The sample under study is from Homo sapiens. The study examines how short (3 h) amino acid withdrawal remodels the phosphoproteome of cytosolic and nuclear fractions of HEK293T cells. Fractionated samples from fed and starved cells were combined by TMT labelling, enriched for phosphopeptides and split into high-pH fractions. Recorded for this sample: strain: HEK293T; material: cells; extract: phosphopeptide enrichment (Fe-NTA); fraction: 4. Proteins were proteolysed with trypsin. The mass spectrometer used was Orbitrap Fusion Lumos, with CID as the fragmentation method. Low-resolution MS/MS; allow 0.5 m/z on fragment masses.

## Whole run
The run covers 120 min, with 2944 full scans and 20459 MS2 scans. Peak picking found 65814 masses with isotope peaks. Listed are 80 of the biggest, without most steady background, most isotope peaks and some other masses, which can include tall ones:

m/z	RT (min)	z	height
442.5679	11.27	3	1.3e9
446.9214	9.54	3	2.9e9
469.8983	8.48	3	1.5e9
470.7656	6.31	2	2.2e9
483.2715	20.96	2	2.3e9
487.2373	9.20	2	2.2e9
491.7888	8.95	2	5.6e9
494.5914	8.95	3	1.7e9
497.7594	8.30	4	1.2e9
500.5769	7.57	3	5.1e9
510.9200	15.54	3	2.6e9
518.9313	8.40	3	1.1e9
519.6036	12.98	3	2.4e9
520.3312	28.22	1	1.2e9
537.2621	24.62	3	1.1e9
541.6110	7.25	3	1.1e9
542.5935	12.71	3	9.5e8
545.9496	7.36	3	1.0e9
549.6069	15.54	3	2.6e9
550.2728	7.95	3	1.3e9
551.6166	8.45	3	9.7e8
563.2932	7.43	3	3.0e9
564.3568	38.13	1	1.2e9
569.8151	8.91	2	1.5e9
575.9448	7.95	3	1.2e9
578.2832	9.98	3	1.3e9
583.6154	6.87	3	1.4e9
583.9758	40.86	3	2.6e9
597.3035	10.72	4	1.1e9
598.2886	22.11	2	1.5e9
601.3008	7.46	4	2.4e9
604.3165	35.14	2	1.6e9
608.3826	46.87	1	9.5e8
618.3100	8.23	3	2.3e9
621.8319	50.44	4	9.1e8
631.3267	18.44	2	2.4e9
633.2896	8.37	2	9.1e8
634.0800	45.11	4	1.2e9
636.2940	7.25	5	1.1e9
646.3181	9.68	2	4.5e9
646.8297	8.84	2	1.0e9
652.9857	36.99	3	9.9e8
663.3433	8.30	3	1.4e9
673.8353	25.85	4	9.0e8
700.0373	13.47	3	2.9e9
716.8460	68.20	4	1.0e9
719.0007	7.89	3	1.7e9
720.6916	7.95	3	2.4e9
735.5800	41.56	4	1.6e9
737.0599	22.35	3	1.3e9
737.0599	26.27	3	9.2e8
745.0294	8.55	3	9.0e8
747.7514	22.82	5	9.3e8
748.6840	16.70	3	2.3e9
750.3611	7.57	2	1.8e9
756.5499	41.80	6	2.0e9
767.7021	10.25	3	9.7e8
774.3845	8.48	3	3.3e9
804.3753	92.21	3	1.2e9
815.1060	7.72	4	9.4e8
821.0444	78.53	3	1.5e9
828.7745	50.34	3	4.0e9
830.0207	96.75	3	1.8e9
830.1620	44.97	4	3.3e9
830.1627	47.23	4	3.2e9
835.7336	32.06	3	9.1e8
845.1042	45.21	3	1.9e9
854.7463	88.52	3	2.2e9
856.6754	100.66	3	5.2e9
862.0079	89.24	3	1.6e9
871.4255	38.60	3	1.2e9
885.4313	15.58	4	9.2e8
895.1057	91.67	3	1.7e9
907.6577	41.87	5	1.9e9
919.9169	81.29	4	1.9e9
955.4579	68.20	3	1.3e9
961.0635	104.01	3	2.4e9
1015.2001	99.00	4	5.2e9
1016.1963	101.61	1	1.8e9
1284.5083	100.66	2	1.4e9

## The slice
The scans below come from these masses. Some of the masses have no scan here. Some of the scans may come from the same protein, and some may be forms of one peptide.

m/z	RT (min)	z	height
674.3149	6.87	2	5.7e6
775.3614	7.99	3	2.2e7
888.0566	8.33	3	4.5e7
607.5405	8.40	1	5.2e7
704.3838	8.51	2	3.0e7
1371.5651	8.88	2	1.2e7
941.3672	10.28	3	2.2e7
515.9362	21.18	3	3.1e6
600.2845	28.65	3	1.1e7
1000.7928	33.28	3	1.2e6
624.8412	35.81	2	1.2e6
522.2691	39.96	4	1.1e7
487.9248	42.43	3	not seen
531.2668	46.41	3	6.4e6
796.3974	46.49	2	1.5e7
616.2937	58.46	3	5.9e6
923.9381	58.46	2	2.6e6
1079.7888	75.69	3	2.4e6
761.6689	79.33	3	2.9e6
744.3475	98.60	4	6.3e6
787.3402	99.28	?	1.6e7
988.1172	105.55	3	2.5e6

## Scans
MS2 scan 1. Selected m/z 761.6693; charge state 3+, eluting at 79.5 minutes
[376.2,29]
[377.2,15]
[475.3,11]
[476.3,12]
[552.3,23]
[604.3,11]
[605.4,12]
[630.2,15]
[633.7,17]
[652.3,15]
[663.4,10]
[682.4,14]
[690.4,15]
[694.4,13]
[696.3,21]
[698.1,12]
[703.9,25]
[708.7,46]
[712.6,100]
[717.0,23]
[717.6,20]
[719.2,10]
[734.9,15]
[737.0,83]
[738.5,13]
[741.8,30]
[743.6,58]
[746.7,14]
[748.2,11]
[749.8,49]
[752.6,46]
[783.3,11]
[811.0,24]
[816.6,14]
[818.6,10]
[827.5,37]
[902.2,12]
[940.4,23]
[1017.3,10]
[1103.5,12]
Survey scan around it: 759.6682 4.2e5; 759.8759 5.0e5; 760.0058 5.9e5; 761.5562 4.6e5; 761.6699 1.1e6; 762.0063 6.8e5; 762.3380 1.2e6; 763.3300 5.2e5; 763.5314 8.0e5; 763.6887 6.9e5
Fragment ions: y(3) at 376.2; y(5) at 630.2; y(8) at 902.2; y(9) at 1017.3; y(12)^2 at 737.0; b(4) at 682.4; b(6) at 940.4; b(7) at 1103.5; b(8)^2 at 633.7; b(12)^2 at 827.5; y(13)-H3PO4^2 at 752.6
Peptide: [+229.1629]-LPEIEEYYDGNTSS[+79.9663]NSR
Assignment confidence: 0.50
Other candidates: [+229.1629]-LPEIEEYYDGNTSSNS[+79.9663]R (prob. 0.20); [+229.1629]-LPEIEEYYDGNTS[+79.9663]SNSR (prob. 0.20); [+229.1629]-LPEIEEYYDGNT[+79.9663]SSNSR (prob. 0.05)
Too few site-determining ions to place the modification firmly.
Protein: ATP-dependent RNA helicase DDX50 (DDX50, Q9BQ39)

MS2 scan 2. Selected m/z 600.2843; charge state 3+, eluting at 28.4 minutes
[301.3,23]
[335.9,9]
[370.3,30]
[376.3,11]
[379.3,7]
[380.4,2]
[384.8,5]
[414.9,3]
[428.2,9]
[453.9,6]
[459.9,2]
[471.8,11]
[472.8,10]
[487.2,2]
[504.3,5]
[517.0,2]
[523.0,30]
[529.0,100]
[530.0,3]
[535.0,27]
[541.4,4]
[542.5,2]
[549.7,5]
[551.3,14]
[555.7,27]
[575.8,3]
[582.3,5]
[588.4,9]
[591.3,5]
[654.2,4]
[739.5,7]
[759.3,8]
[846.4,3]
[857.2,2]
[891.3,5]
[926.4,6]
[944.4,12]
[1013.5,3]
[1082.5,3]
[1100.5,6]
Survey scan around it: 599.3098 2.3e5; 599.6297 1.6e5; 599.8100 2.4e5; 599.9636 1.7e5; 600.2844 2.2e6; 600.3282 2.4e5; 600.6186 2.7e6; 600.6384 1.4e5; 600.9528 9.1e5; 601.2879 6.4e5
Fragment ions: y(1) at 376.3; y(2) at 504.3; y(3)^2 at 301.3; y(4)^2 at 384.8; y(5)^2 at 428.2; y(6)^2 at 471.8; b(5) at 857.2; b(6) at 944.4; y(2)-NH3 at 487.2; y(4)-H3PO4^2 at 335.9; y(5)-H3PO4^2 at 379.3; y(8)-H3PO4^2 at 523.0; b(5)-H3PO4 at 759.3; b(6)-H3PO4 at 846.4; b(6)-H2O at 926.4; b(7)-H2O at 1013.5; b(8)-H3PO4 at 1100.5
Peptide: [+229.1629]-YPS[+79.9663]SISSS[+79.9663]PQK[+229.1629]
Assignment confidence: 0.50
Other candidates: [+229.1629]-YPSS[+79.9663]ISSS[+79.9663]PQK[+229.1629] (prob. 0.40)
Too few site-determining ions to place the modification firmly.
Protein: Ubiquitin-associated protein 2-like (UBAP2L, Q14157)

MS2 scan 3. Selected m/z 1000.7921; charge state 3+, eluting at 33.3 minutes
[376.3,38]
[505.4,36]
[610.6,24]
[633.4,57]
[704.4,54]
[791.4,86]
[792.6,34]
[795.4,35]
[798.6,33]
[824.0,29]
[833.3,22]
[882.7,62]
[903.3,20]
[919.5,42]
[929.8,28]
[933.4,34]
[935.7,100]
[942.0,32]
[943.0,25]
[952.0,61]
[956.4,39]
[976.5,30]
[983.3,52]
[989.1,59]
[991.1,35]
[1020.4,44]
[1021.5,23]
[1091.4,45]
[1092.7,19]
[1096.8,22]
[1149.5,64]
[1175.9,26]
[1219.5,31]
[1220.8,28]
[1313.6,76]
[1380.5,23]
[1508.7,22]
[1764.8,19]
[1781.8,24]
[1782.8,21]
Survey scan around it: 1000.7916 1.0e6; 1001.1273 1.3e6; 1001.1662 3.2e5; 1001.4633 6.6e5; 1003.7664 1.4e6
Fragment ions: y(1) at 376.3; y(2) at 505.4; y(3) at 633.4; y(4) at 704.4; y(5) at 791.4; y(6) at 919.5; y(7) at 1020.4; y(8) at 1091.4; y(9) at 1219.5; y(9)^2 at 610.6; y(16)^2 at 976.5; b(5) at 795.4; b(10) at 1380.5; b(11) at 1508.7; b(12)^2 at 798.6; b(14) at 1781.8; b(16)^2 at 991.1; b(14)-NH3 at 1764.8; b(16)-H3PO4^2 at 942.0; b(18)-H2O^2 at 1096.8; b(13)-H2O^2 or b(13)-NH3^2 at 833.3; b(6) or b(14)-H2O^2 at 882.7; y(5)+i at 792.6; y(7)+i at 1021.5; b(14)+i at 1782.8
Peptide: [+229.1629]-SSLDYSS[+79.9663]DSEQSSVQATQSAQEK[+229.1629]
Assignment confidence: 0.45
Other candidates: [+229.1629]-SSLDYS[+79.9663]SDSEQSSVQATQSAQEK[+229.1629] (prob. 0.20); [+229.1629]-SSLDYSSDS[+79.9663]EQSSVQATQSAQEK[+229.1629] (prob. 0.15); [+229.1629]-SS[+79.9663]LDYSSDSEQSSVQATQSAQEK[+229.1629] (prob. 0.05); another sequence or form (prob. 0.15)
Too few site-determining ions to place the modification firmly.
Protein: NK-tumor recognition protein (NKTR, P30414)

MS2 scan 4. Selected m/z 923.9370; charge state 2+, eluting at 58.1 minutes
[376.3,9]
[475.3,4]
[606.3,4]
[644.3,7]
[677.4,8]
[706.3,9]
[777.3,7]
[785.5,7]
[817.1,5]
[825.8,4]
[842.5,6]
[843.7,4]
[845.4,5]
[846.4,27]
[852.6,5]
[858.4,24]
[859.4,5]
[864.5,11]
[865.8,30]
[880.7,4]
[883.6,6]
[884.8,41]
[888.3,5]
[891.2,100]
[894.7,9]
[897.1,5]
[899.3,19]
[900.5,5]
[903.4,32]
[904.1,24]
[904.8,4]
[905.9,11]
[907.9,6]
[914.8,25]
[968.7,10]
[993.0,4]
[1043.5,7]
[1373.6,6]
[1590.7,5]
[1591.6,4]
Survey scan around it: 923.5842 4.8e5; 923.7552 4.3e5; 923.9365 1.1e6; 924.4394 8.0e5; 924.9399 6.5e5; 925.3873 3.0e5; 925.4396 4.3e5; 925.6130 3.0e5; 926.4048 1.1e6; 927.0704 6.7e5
Fragment ions: y(1) at 376.3; y(2) at 475.3; y(3) at 606.3; y(4) at 677.4; y(6) at 903.4; b(4) at 706.3; b(5) at 777.3; y(8)-H3PO4 at 1043.5; b(6)-H3PO4 at 846.4; b(11)-H3PO4 at 1373.6; prec-H2O^2 at 914.8
Peptide: [+229.1629]-ESMEAS[+79.9663]PEAMVK[+229.1629]
Assignment confidence: 0.99
Protein: MAP7 domain-containing protein 3 (MAP7D3, Q8IWC1)

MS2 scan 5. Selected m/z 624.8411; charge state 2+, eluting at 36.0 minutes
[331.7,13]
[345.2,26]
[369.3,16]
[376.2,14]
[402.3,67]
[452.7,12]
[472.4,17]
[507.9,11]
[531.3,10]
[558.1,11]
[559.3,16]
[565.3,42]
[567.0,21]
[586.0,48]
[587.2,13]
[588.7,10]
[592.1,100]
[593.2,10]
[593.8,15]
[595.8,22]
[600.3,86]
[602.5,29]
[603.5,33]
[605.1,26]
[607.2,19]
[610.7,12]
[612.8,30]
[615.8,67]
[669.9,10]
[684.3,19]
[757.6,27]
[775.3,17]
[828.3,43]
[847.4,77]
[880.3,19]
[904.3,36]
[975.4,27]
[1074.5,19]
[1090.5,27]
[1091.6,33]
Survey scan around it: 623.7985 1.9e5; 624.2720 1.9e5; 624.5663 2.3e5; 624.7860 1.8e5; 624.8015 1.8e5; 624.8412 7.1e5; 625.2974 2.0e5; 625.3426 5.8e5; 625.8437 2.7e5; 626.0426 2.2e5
Fragment ions: y(3) at 345.2; y(6) at 684.3; y(7) at 847.4; b(2) at 402.3; b(3) at 565.3; b(5) at 775.3; b(6) at 904.3; b(7) at 975.4; b(8) at 1074.5; prec-H2O^2 at 615.8
Peptide: [+229.1629]-GDYPLEAVR
Assignment confidence: 0.99
Protein: Pyruvate kinase PKM (PKM, P14618)

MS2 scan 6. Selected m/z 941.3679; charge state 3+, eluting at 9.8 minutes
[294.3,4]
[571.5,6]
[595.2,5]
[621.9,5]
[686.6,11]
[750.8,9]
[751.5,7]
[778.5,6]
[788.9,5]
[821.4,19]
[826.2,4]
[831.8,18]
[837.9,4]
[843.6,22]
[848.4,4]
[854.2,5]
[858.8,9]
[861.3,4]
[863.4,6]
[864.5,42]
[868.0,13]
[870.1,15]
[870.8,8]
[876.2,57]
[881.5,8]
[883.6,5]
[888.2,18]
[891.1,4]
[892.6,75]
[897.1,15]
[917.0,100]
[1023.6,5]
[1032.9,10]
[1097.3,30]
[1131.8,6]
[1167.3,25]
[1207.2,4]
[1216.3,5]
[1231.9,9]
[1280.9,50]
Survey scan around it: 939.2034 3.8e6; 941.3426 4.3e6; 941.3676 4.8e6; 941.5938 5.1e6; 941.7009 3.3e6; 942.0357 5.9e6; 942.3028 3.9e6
Fragment ions: b(1)^2 at 294.3; b(4) at 883.6; b(6)^2 at 571.5; b(7)^2 at 621.9; b(8)^2 at 686.6; b(9)^2 at 750.8; b(13)^2 at 1032.9; b(14)^2 at 1097.3; b(16)^2 at 1216.3; b(17)^2 at 1280.9; y(7)-NH3 at 870.1; b(11)-H2O^2 at 876.2; b(13)-H2O^2 at 1023.6; b(15)-H3PO4^2 at 1131.8; b(16)-H3PO4^2 at 1167.3; b(16)-H2O^2 at 1207.2; b(17)-H3PO4^2 at 1231.9
Peptide: [+229.1629]-K[+229.1629]PAQEETEETS[+79.9663]S[+79.9663]QES[+79.9663]AEED
Assignment confidence: 0.60
Other candidates: [+229.1629]-K[+229.1629]PAQEETEET[+79.9663]S[+79.9663]SQES[+79.9663]AEED (prob. 0.10); [+229.1629]-K[+229.1629]PAQEETEET[+79.9663]S[+79.9663]S[+79.9663]QESAEED (prob. 0.10); [+229.1629]-K[+229.1629]PAQEETEET[+79.9663]SS[+79.9663]QES[+79.9663]AEED (prob. 0.10)
Too few site-determining ions to place the modification firmly.
Protein: High mobility group protein HMGI-C (HMGA2, P52926)

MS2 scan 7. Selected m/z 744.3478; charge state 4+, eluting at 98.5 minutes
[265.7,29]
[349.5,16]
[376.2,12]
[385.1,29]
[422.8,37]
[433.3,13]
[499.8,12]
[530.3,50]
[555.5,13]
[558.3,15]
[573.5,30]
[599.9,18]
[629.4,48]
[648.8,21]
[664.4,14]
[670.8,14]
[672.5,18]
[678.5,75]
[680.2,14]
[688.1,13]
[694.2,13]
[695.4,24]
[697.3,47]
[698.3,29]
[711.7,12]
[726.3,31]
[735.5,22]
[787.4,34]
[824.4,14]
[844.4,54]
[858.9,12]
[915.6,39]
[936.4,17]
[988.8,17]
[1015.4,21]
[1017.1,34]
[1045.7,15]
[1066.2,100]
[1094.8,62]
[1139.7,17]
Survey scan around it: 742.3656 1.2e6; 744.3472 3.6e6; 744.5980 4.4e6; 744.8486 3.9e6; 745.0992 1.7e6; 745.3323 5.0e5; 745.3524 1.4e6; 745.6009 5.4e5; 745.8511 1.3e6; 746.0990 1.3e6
Fragment ions: -
Peptide: unknown

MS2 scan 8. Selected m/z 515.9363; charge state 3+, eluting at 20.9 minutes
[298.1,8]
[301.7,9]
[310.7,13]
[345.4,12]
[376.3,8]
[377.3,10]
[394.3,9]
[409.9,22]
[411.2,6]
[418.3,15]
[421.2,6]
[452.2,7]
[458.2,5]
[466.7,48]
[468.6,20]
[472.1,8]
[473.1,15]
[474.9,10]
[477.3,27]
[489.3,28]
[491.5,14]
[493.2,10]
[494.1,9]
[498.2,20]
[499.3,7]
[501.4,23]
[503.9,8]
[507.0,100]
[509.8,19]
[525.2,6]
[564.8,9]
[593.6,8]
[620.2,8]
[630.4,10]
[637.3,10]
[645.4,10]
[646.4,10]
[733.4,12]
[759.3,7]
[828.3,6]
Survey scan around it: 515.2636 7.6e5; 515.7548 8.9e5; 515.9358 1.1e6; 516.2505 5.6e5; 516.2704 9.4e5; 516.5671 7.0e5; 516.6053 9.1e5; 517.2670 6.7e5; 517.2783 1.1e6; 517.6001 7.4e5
Fragment ions: y(4) at 418.3; y(6) at 630.4; b(3) at 620.2; b(3)^2 at 310.7; b(4)^2 at 394.3; b(7)^2 at 564.8; b(4)-H3PO4^2 at 345.4; b(5)-H3PO4^2 at 409.9; b(6)-H3PO4^2 at 466.7; b(10)-H3PO4^2 at 637.3
Peptide: [+229.1629]-YARS[+79.9663]EIVGVSR
Assignment confidence: 0.98
Protein: Plakophilin-2 (PKP2, Q99959)

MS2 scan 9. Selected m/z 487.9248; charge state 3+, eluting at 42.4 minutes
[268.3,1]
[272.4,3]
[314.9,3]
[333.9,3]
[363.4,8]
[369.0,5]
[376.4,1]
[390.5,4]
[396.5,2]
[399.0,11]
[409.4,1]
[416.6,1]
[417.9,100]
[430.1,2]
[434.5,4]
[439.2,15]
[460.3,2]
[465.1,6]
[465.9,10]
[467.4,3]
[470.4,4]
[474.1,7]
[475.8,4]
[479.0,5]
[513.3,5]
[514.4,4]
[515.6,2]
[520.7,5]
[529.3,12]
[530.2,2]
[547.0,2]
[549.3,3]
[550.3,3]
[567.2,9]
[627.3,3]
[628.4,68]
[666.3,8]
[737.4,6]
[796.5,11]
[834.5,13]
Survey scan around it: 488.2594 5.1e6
Fragment ions: y(3) at 439.2; y(4) at 567.2; y(5) at 666.3; y(5)^2 at 333.9; y(6) at 737.4; y(7) at 834.5; y(7)^2 at 417.9; y(8)^2 at 467.4; b(3) at 529.3; b(4) at 628.4; b(5)^2 at 363.4; b(6) at 796.5; b(6)^2 at 399.0; y(4)-H2O at 549.3; y(4)-NH3 at 550.3; b(9)-H3PO4^2 at 547.0; b(3)+i at 530.2
Peptide: [+229.1629]-AVEVPAVQS[+79.9663]PR
Assignment confidence: 0.99
Protein: Sororin (CDCA5, Q96FF9)

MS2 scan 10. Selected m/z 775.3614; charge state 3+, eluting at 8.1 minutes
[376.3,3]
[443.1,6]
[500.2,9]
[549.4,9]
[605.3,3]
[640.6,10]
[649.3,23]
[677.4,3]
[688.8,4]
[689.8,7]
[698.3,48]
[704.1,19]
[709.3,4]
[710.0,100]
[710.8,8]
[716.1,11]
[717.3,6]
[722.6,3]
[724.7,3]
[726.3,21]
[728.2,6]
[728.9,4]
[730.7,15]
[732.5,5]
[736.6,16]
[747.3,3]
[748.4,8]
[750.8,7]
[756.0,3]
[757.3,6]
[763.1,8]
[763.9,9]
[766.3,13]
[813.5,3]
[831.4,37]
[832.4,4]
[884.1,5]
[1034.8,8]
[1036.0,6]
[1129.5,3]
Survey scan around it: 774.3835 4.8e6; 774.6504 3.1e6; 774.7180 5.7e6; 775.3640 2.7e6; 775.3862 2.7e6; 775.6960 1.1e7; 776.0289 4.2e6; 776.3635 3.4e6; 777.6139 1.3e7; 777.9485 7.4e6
Fragment ions: y(1) at 376.3; y(5) at 831.4; b(5)^2 at 549.4; b(8)^2 at 689.8; y(5)-H2O at 813.5; y(9)-H3PO4 at 1129.5; b(5)-H3PO4^2 at 500.2; b(8)-H3PO4^2 at 640.6; b(9)-H3PO4^2 at 698.3; y(5)+i at 832.4
Peptide: [+229.1629]-NK[+229.1629]NS[+79.9663]DGGS[+79.9663]DPETQK[+229.1629]
Assignment confidence: 0.99
Protein: WW domain-binding protein 4 (WBP4, O75554)

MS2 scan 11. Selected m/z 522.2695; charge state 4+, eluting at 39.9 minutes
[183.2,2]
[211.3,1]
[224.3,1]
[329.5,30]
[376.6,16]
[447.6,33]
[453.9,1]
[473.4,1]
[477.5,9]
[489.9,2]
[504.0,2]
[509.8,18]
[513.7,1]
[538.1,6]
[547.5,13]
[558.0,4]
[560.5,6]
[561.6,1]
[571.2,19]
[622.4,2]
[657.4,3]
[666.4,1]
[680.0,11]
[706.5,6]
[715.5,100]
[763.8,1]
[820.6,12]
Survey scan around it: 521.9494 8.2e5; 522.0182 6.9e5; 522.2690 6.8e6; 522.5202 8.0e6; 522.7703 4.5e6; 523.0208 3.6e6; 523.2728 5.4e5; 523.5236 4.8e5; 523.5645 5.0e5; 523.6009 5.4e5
Fragment ions: y(1) at 376.6; y(2) at 447.6; y(3) at 560.5; y(4) at 657.4; y(4)^2 at 329.5; b(8)^2 at 558.0; b(10)^2 at 680.0; b(11)^2 at 715.5; b(13)^2 at 820.6; b(11)-H2O^2 at 706.5; y(3)+i at 561.6
Peptide: [+229.1629]-ETPHS[+79.9663]PGVEDAPIAK[+229.1629]
Assignment confidence: 0.75
Other candidates: [+229.1629]-ET[+79.9663]PHSPGVEDAPIAK[+229.1629] (prob. 0.20)
Too few site-determining ions to place the modification firmly.
Protein: LIM domain and actin-binding protein 1 (LIMA1, Q9UHB6)

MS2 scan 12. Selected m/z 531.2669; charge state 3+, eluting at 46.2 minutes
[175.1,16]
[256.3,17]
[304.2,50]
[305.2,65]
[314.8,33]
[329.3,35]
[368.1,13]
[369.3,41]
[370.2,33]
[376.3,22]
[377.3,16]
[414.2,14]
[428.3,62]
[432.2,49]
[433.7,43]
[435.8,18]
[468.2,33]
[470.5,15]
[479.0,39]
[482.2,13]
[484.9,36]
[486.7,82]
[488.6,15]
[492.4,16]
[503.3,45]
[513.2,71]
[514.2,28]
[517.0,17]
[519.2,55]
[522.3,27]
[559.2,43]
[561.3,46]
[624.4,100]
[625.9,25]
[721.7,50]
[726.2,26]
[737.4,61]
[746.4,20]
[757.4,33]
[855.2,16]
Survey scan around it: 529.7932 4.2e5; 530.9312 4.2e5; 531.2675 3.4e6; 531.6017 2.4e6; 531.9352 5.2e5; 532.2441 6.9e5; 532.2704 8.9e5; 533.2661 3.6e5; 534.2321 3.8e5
Fragment ions: y(1) at 175.1; y(5) at 559.2; y(6) at 726.2; y(7) at 855.2; y(7)^2 at 428.3; y(8)^2 at 484.9; b(2) at 414.2; b(3)^2 at 256.3; b(4) at 624.4; b(5) at 737.4; b(6)^2 at 433.7; y(6)-H3PO4^2 at 314.8; y(8)-H3PO4^2 at 435.8; y(9)-H3PO4^2 at 492.4; b(7)-H3PO4^2 at 468.2; b(8)-H3PO4^2 or b(7)^2 at 517.0
Peptide: [+229.1629]-SPPLLES[+79.9663]PDATR
Assignment confidence: 0.99
Protein: Sorting nexin-17 (SNX17, Q15036)

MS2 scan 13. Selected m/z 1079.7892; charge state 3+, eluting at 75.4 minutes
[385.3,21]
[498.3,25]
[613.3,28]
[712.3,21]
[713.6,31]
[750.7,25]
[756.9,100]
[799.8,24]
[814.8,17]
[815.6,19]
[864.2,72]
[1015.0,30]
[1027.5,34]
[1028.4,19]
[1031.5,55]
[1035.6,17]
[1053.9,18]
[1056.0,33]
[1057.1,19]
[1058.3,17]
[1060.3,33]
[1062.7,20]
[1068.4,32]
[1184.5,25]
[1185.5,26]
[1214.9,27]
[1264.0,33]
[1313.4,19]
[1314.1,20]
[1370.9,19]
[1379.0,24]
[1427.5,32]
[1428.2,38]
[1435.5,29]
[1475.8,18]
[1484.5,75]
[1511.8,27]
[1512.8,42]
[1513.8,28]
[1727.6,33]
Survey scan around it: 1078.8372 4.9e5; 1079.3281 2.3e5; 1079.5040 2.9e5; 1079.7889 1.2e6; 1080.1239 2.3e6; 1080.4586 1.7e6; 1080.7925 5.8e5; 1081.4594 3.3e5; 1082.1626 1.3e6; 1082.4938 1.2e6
Fragment ions: y(3) at 385.3; y(4) at 498.3; y(5) at 613.3; y(6) at 712.3; y(11) at 1184.5; y(14) at 1511.8; b(11)^2 at 713.6; b(14)^2 at 864.2; b(17)^2 at 1027.5; b(18)^2 at 1056.0; b(23)^2 at 1313.4; b(24)^2 at 1370.9; b(25)^2 at 1427.5; b(13)-H3PO4^2 at 750.7; b(14)-H3PO4^2 at 814.8; b(22)-H3PO4^2 at 1214.9
Peptide: [+229.1629]-HSTS[+79.9663]GTDEGEDGDEPDDGSNDVVDLLPR
Assignment confidence: 0.30
Other candidates: [+229.1629]-HS[+79.9663]TSGTDEGEDGDEPDDGSNDVVDLLPR (prob. 0.30); [+229.1629]-HSTSGT[+79.9663]DEGEDGDEPDDGSNDVVDLLPR (prob. 0.15); [+229.1629]-HST[+79.9663]SGTDEGEDGDEPDDGSNDVVDLLPR (prob. 0.15)
Too few site-determining ions to place the modification firmly.
Protein: Cytoskeleton-associated protein 5 (CKAP5, Q14008)

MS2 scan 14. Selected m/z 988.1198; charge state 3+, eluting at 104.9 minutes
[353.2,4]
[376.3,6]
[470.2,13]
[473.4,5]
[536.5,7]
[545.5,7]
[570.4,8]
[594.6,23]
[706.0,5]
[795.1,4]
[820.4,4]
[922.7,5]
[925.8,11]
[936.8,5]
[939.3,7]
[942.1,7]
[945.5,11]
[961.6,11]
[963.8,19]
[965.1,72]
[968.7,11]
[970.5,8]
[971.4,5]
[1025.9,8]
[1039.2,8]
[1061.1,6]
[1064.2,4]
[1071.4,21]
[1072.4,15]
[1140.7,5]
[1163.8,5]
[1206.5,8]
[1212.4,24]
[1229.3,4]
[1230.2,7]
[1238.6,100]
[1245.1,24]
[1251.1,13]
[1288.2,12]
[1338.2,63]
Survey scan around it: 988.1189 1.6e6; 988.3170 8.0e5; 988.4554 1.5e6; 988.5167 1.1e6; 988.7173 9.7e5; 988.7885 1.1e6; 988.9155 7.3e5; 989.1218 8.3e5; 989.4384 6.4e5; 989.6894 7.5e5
Fragment ions: y(9) at 1071.4; y(9)^2 at 536.5; y(12)^2 at 706.0; y(18)^2 at 1025.9; b(11) at 970.5; b(25)^2 at 1245.1; y(23)-H2O^2 at 1229.3; b(5)-H2O at 470.2; y(25)^2 or b(26)^2 at 1338.2; b(11)+i at 971.4; y(9)+i at 1072.4
Peptide: [+42.0106]-ASSTVPVSAAGSANET[+79.9663]PEIPDNVGDWLR
Assignment confidence: 0.55
Other candidates: [+42.0106]-ASSTVPVSAAGS[+79.9663]ANETPEIPDNVGDWLR (prob. 0.20); [+42.0106]-ASSTVPVS[+79.9663]AAGSANETPEIPDNVGDWLR (prob. 0.05); another sequence or form (prob. 0.20)
Too few site-determining ions to place the modification firmly.
Protein: Mitochondrial import receptor subunit TOM6 homolog (TOMM6, Q96B49), if the peptide is right

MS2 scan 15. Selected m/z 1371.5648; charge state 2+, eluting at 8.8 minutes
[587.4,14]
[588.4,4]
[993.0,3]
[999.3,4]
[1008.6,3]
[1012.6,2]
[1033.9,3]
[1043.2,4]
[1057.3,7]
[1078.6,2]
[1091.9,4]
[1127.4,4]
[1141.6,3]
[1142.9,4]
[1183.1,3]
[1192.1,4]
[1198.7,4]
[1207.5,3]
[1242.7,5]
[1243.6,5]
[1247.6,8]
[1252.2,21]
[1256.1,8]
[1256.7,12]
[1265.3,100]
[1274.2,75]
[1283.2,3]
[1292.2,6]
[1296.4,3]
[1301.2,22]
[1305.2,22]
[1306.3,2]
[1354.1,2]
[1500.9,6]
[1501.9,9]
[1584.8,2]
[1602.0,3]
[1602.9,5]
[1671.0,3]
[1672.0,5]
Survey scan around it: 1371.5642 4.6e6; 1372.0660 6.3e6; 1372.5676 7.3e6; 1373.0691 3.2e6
Fragment ions: b(1) at 587.4; b(5) at 1012.6; b(6) at 1141.6; b(18)^2 at 1305.2; b(11)-H3PO4 at 1671.0; b(18)-H3PO4^2 at 1256.1; b(1)+i at 588.4
Peptide: [+229.1629]-K[+229.1629]PAQEET[+79.9663]EETSSQES[+79.9663]AEED
Assignment confidence: 0.45
Other candidates: [+229.1629]-K[+229.1629]PAQEETEET[+79.9663]SSQES[+79.9663]AEED (prob. 0.20); [+229.1629]-K[+229.1629]PAQEETEETS[+79.9663]SQES[+79.9663]AEED (prob. 0.10); [+229.1629]-K[+229.1629]PAQEET[+79.9663]EETSS[+79.9663]QESAEED (prob. 0.10); another sequence or form (prob. 0.15)
Too few site-determining ions to place the modification firmly.
Protein: High mobility group protein HMGI-C (HMGA2, P52926)

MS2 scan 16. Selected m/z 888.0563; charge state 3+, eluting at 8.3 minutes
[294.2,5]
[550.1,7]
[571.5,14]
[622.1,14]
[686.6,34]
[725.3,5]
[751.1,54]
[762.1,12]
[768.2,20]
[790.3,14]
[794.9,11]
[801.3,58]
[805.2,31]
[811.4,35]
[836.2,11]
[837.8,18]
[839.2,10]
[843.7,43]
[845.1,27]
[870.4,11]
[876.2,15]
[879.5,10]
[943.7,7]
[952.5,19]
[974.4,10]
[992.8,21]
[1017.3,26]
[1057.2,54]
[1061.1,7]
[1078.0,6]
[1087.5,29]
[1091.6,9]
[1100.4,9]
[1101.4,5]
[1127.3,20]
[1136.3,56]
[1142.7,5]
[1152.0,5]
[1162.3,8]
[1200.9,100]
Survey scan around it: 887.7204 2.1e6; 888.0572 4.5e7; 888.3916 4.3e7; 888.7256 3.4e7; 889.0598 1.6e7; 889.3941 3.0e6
Fragment ions: y(5) at 550.1; y(8) at 974.4; y(9) at 1061.1; y(10) at 1162.3; b(1)^2 at 294.2; b(6)^2 at 571.5; b(7)^2 at 622.1; b(8)^2 at 686.6; b(9)^2 at 751.1; b(10)^2 at 801.3; b(11)^2 at 845.1; b(13)^2 at 992.8; b(14)^2 at 1057.2; b(15)^2 at 1100.4; b(16)^2 at 1136.3; b(17)^2 at 1200.9; y(7)-NH3 at 790.3; y(8)-H3PO4 at 876.2; b(11)-H2O^2 at 836.2; b(12)-H3PO4^2 at 879.5; b(13)-H3PO4^2 at 943.7; b(15)-H2O^2 at 1091.6; b(16)-H3PO4^2 at 1087.5; b(17)-H3PO4^2 at 1152.0
Peptide: [+229.1629]-K[+229.1629]PAQEETEETSS[+79.9663]QESAEED
Assignment confidence: 0.55
Other candidates: [+229.1629]-K[+229.1629]PAQEETEETSSQES[+79.9663]AEED (prob. 0.25); [+229.1629]-K[+229.1629]PAQEETEETS[+79.9663]SQESAEED (prob. 0.15)
Too few site-determining ions to place the modification firmly.
Protein: High mobility group protein HMGI-C (HMGA2, P52926)

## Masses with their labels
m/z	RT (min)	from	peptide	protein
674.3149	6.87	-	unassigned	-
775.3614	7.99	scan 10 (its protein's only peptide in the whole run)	[+229.1629]-NK[+229.1629]NS[+79.9663]DGGS[+79.9663]DPETQK[+229.1629]	WBP4 (rests on one peptide)
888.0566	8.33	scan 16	[+229.1629]-K[+229.1629]PAQEETEETSS[+79.9663]QESAEED (site uncertain)	HMGA2
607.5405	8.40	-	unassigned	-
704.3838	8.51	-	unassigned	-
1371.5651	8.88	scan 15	[+229.1629]-K[+229.1629]PAQEET[+79.9663]EETSSQES[+79.9663]AEED (site uncertain)	HMGA2
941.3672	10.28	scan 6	[+229.1629]-K[+229.1629]PAQEETEETS[+79.9663]S[+79.9663]QES[+79.9663]AEED (site uncertain)	HMGA2
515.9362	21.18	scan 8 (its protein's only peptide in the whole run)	[+229.1629]-YARS[+79.9663]EIVGVSR	PKP2 (rests on one peptide)
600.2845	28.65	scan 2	[+229.1629]-YPS[+79.9663]SISSS[+79.9663]PQK[+229.1629] (site uncertain)	UBAP2L
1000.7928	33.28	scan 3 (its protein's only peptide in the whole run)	[+229.1629]-SSLDYSS[+79.9663]DSEQSSVQATQSAQEK[+229.1629] (site uncertain)	NKTR (rests on one peptide)
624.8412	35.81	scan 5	[+229.1629]-GDYPLEAVR	PKM
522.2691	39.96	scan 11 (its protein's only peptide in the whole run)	[+229.1629]-ETPHS[+79.9663]PGVEDAPIAK[+229.1629] (site uncertain)	LIMA1 (rests on one peptide)
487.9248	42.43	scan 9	[+229.1629]-AVEVPAVQS[+79.9663]PR	CDCA5
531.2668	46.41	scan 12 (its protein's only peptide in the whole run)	[+229.1629]-SPPLLES[+79.9663]PDATR	SNX17 (rests on one peptide)
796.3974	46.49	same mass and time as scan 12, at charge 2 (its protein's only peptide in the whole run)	[+229.1629]-SPPLLES[+79.9663]PDATR	SNX17 (rests on one peptide)
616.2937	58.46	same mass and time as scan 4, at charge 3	[+229.1629]-ESMEAS[+79.9663]PEAMVK[+229.1629]	MAP7D3
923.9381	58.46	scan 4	[+229.1629]-ESMEAS[+79.9663]PEAMVK[+229.1629]	MAP7D3
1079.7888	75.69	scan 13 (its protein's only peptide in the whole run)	[+229.1629]-HSTS[+79.9663]GTDEGEDGDEPDDGSNDVVDLLPR (site uncertain)	CKAP5 (rests on one peptide)
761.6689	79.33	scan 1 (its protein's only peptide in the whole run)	[+229.1629]-LPEIEEYYDGNTSS[+79.9663]NSR (site uncertain)	DDX50 (rests on one peptide)
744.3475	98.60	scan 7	unassigned	-
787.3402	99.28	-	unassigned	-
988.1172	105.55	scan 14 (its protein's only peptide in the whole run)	[+42.0106]-ASSTVPVSAAGSANET[+79.9663]PEIPDNVGDWLR (uncertain)	TOMM6, if the peptide is right (rests on one peptide)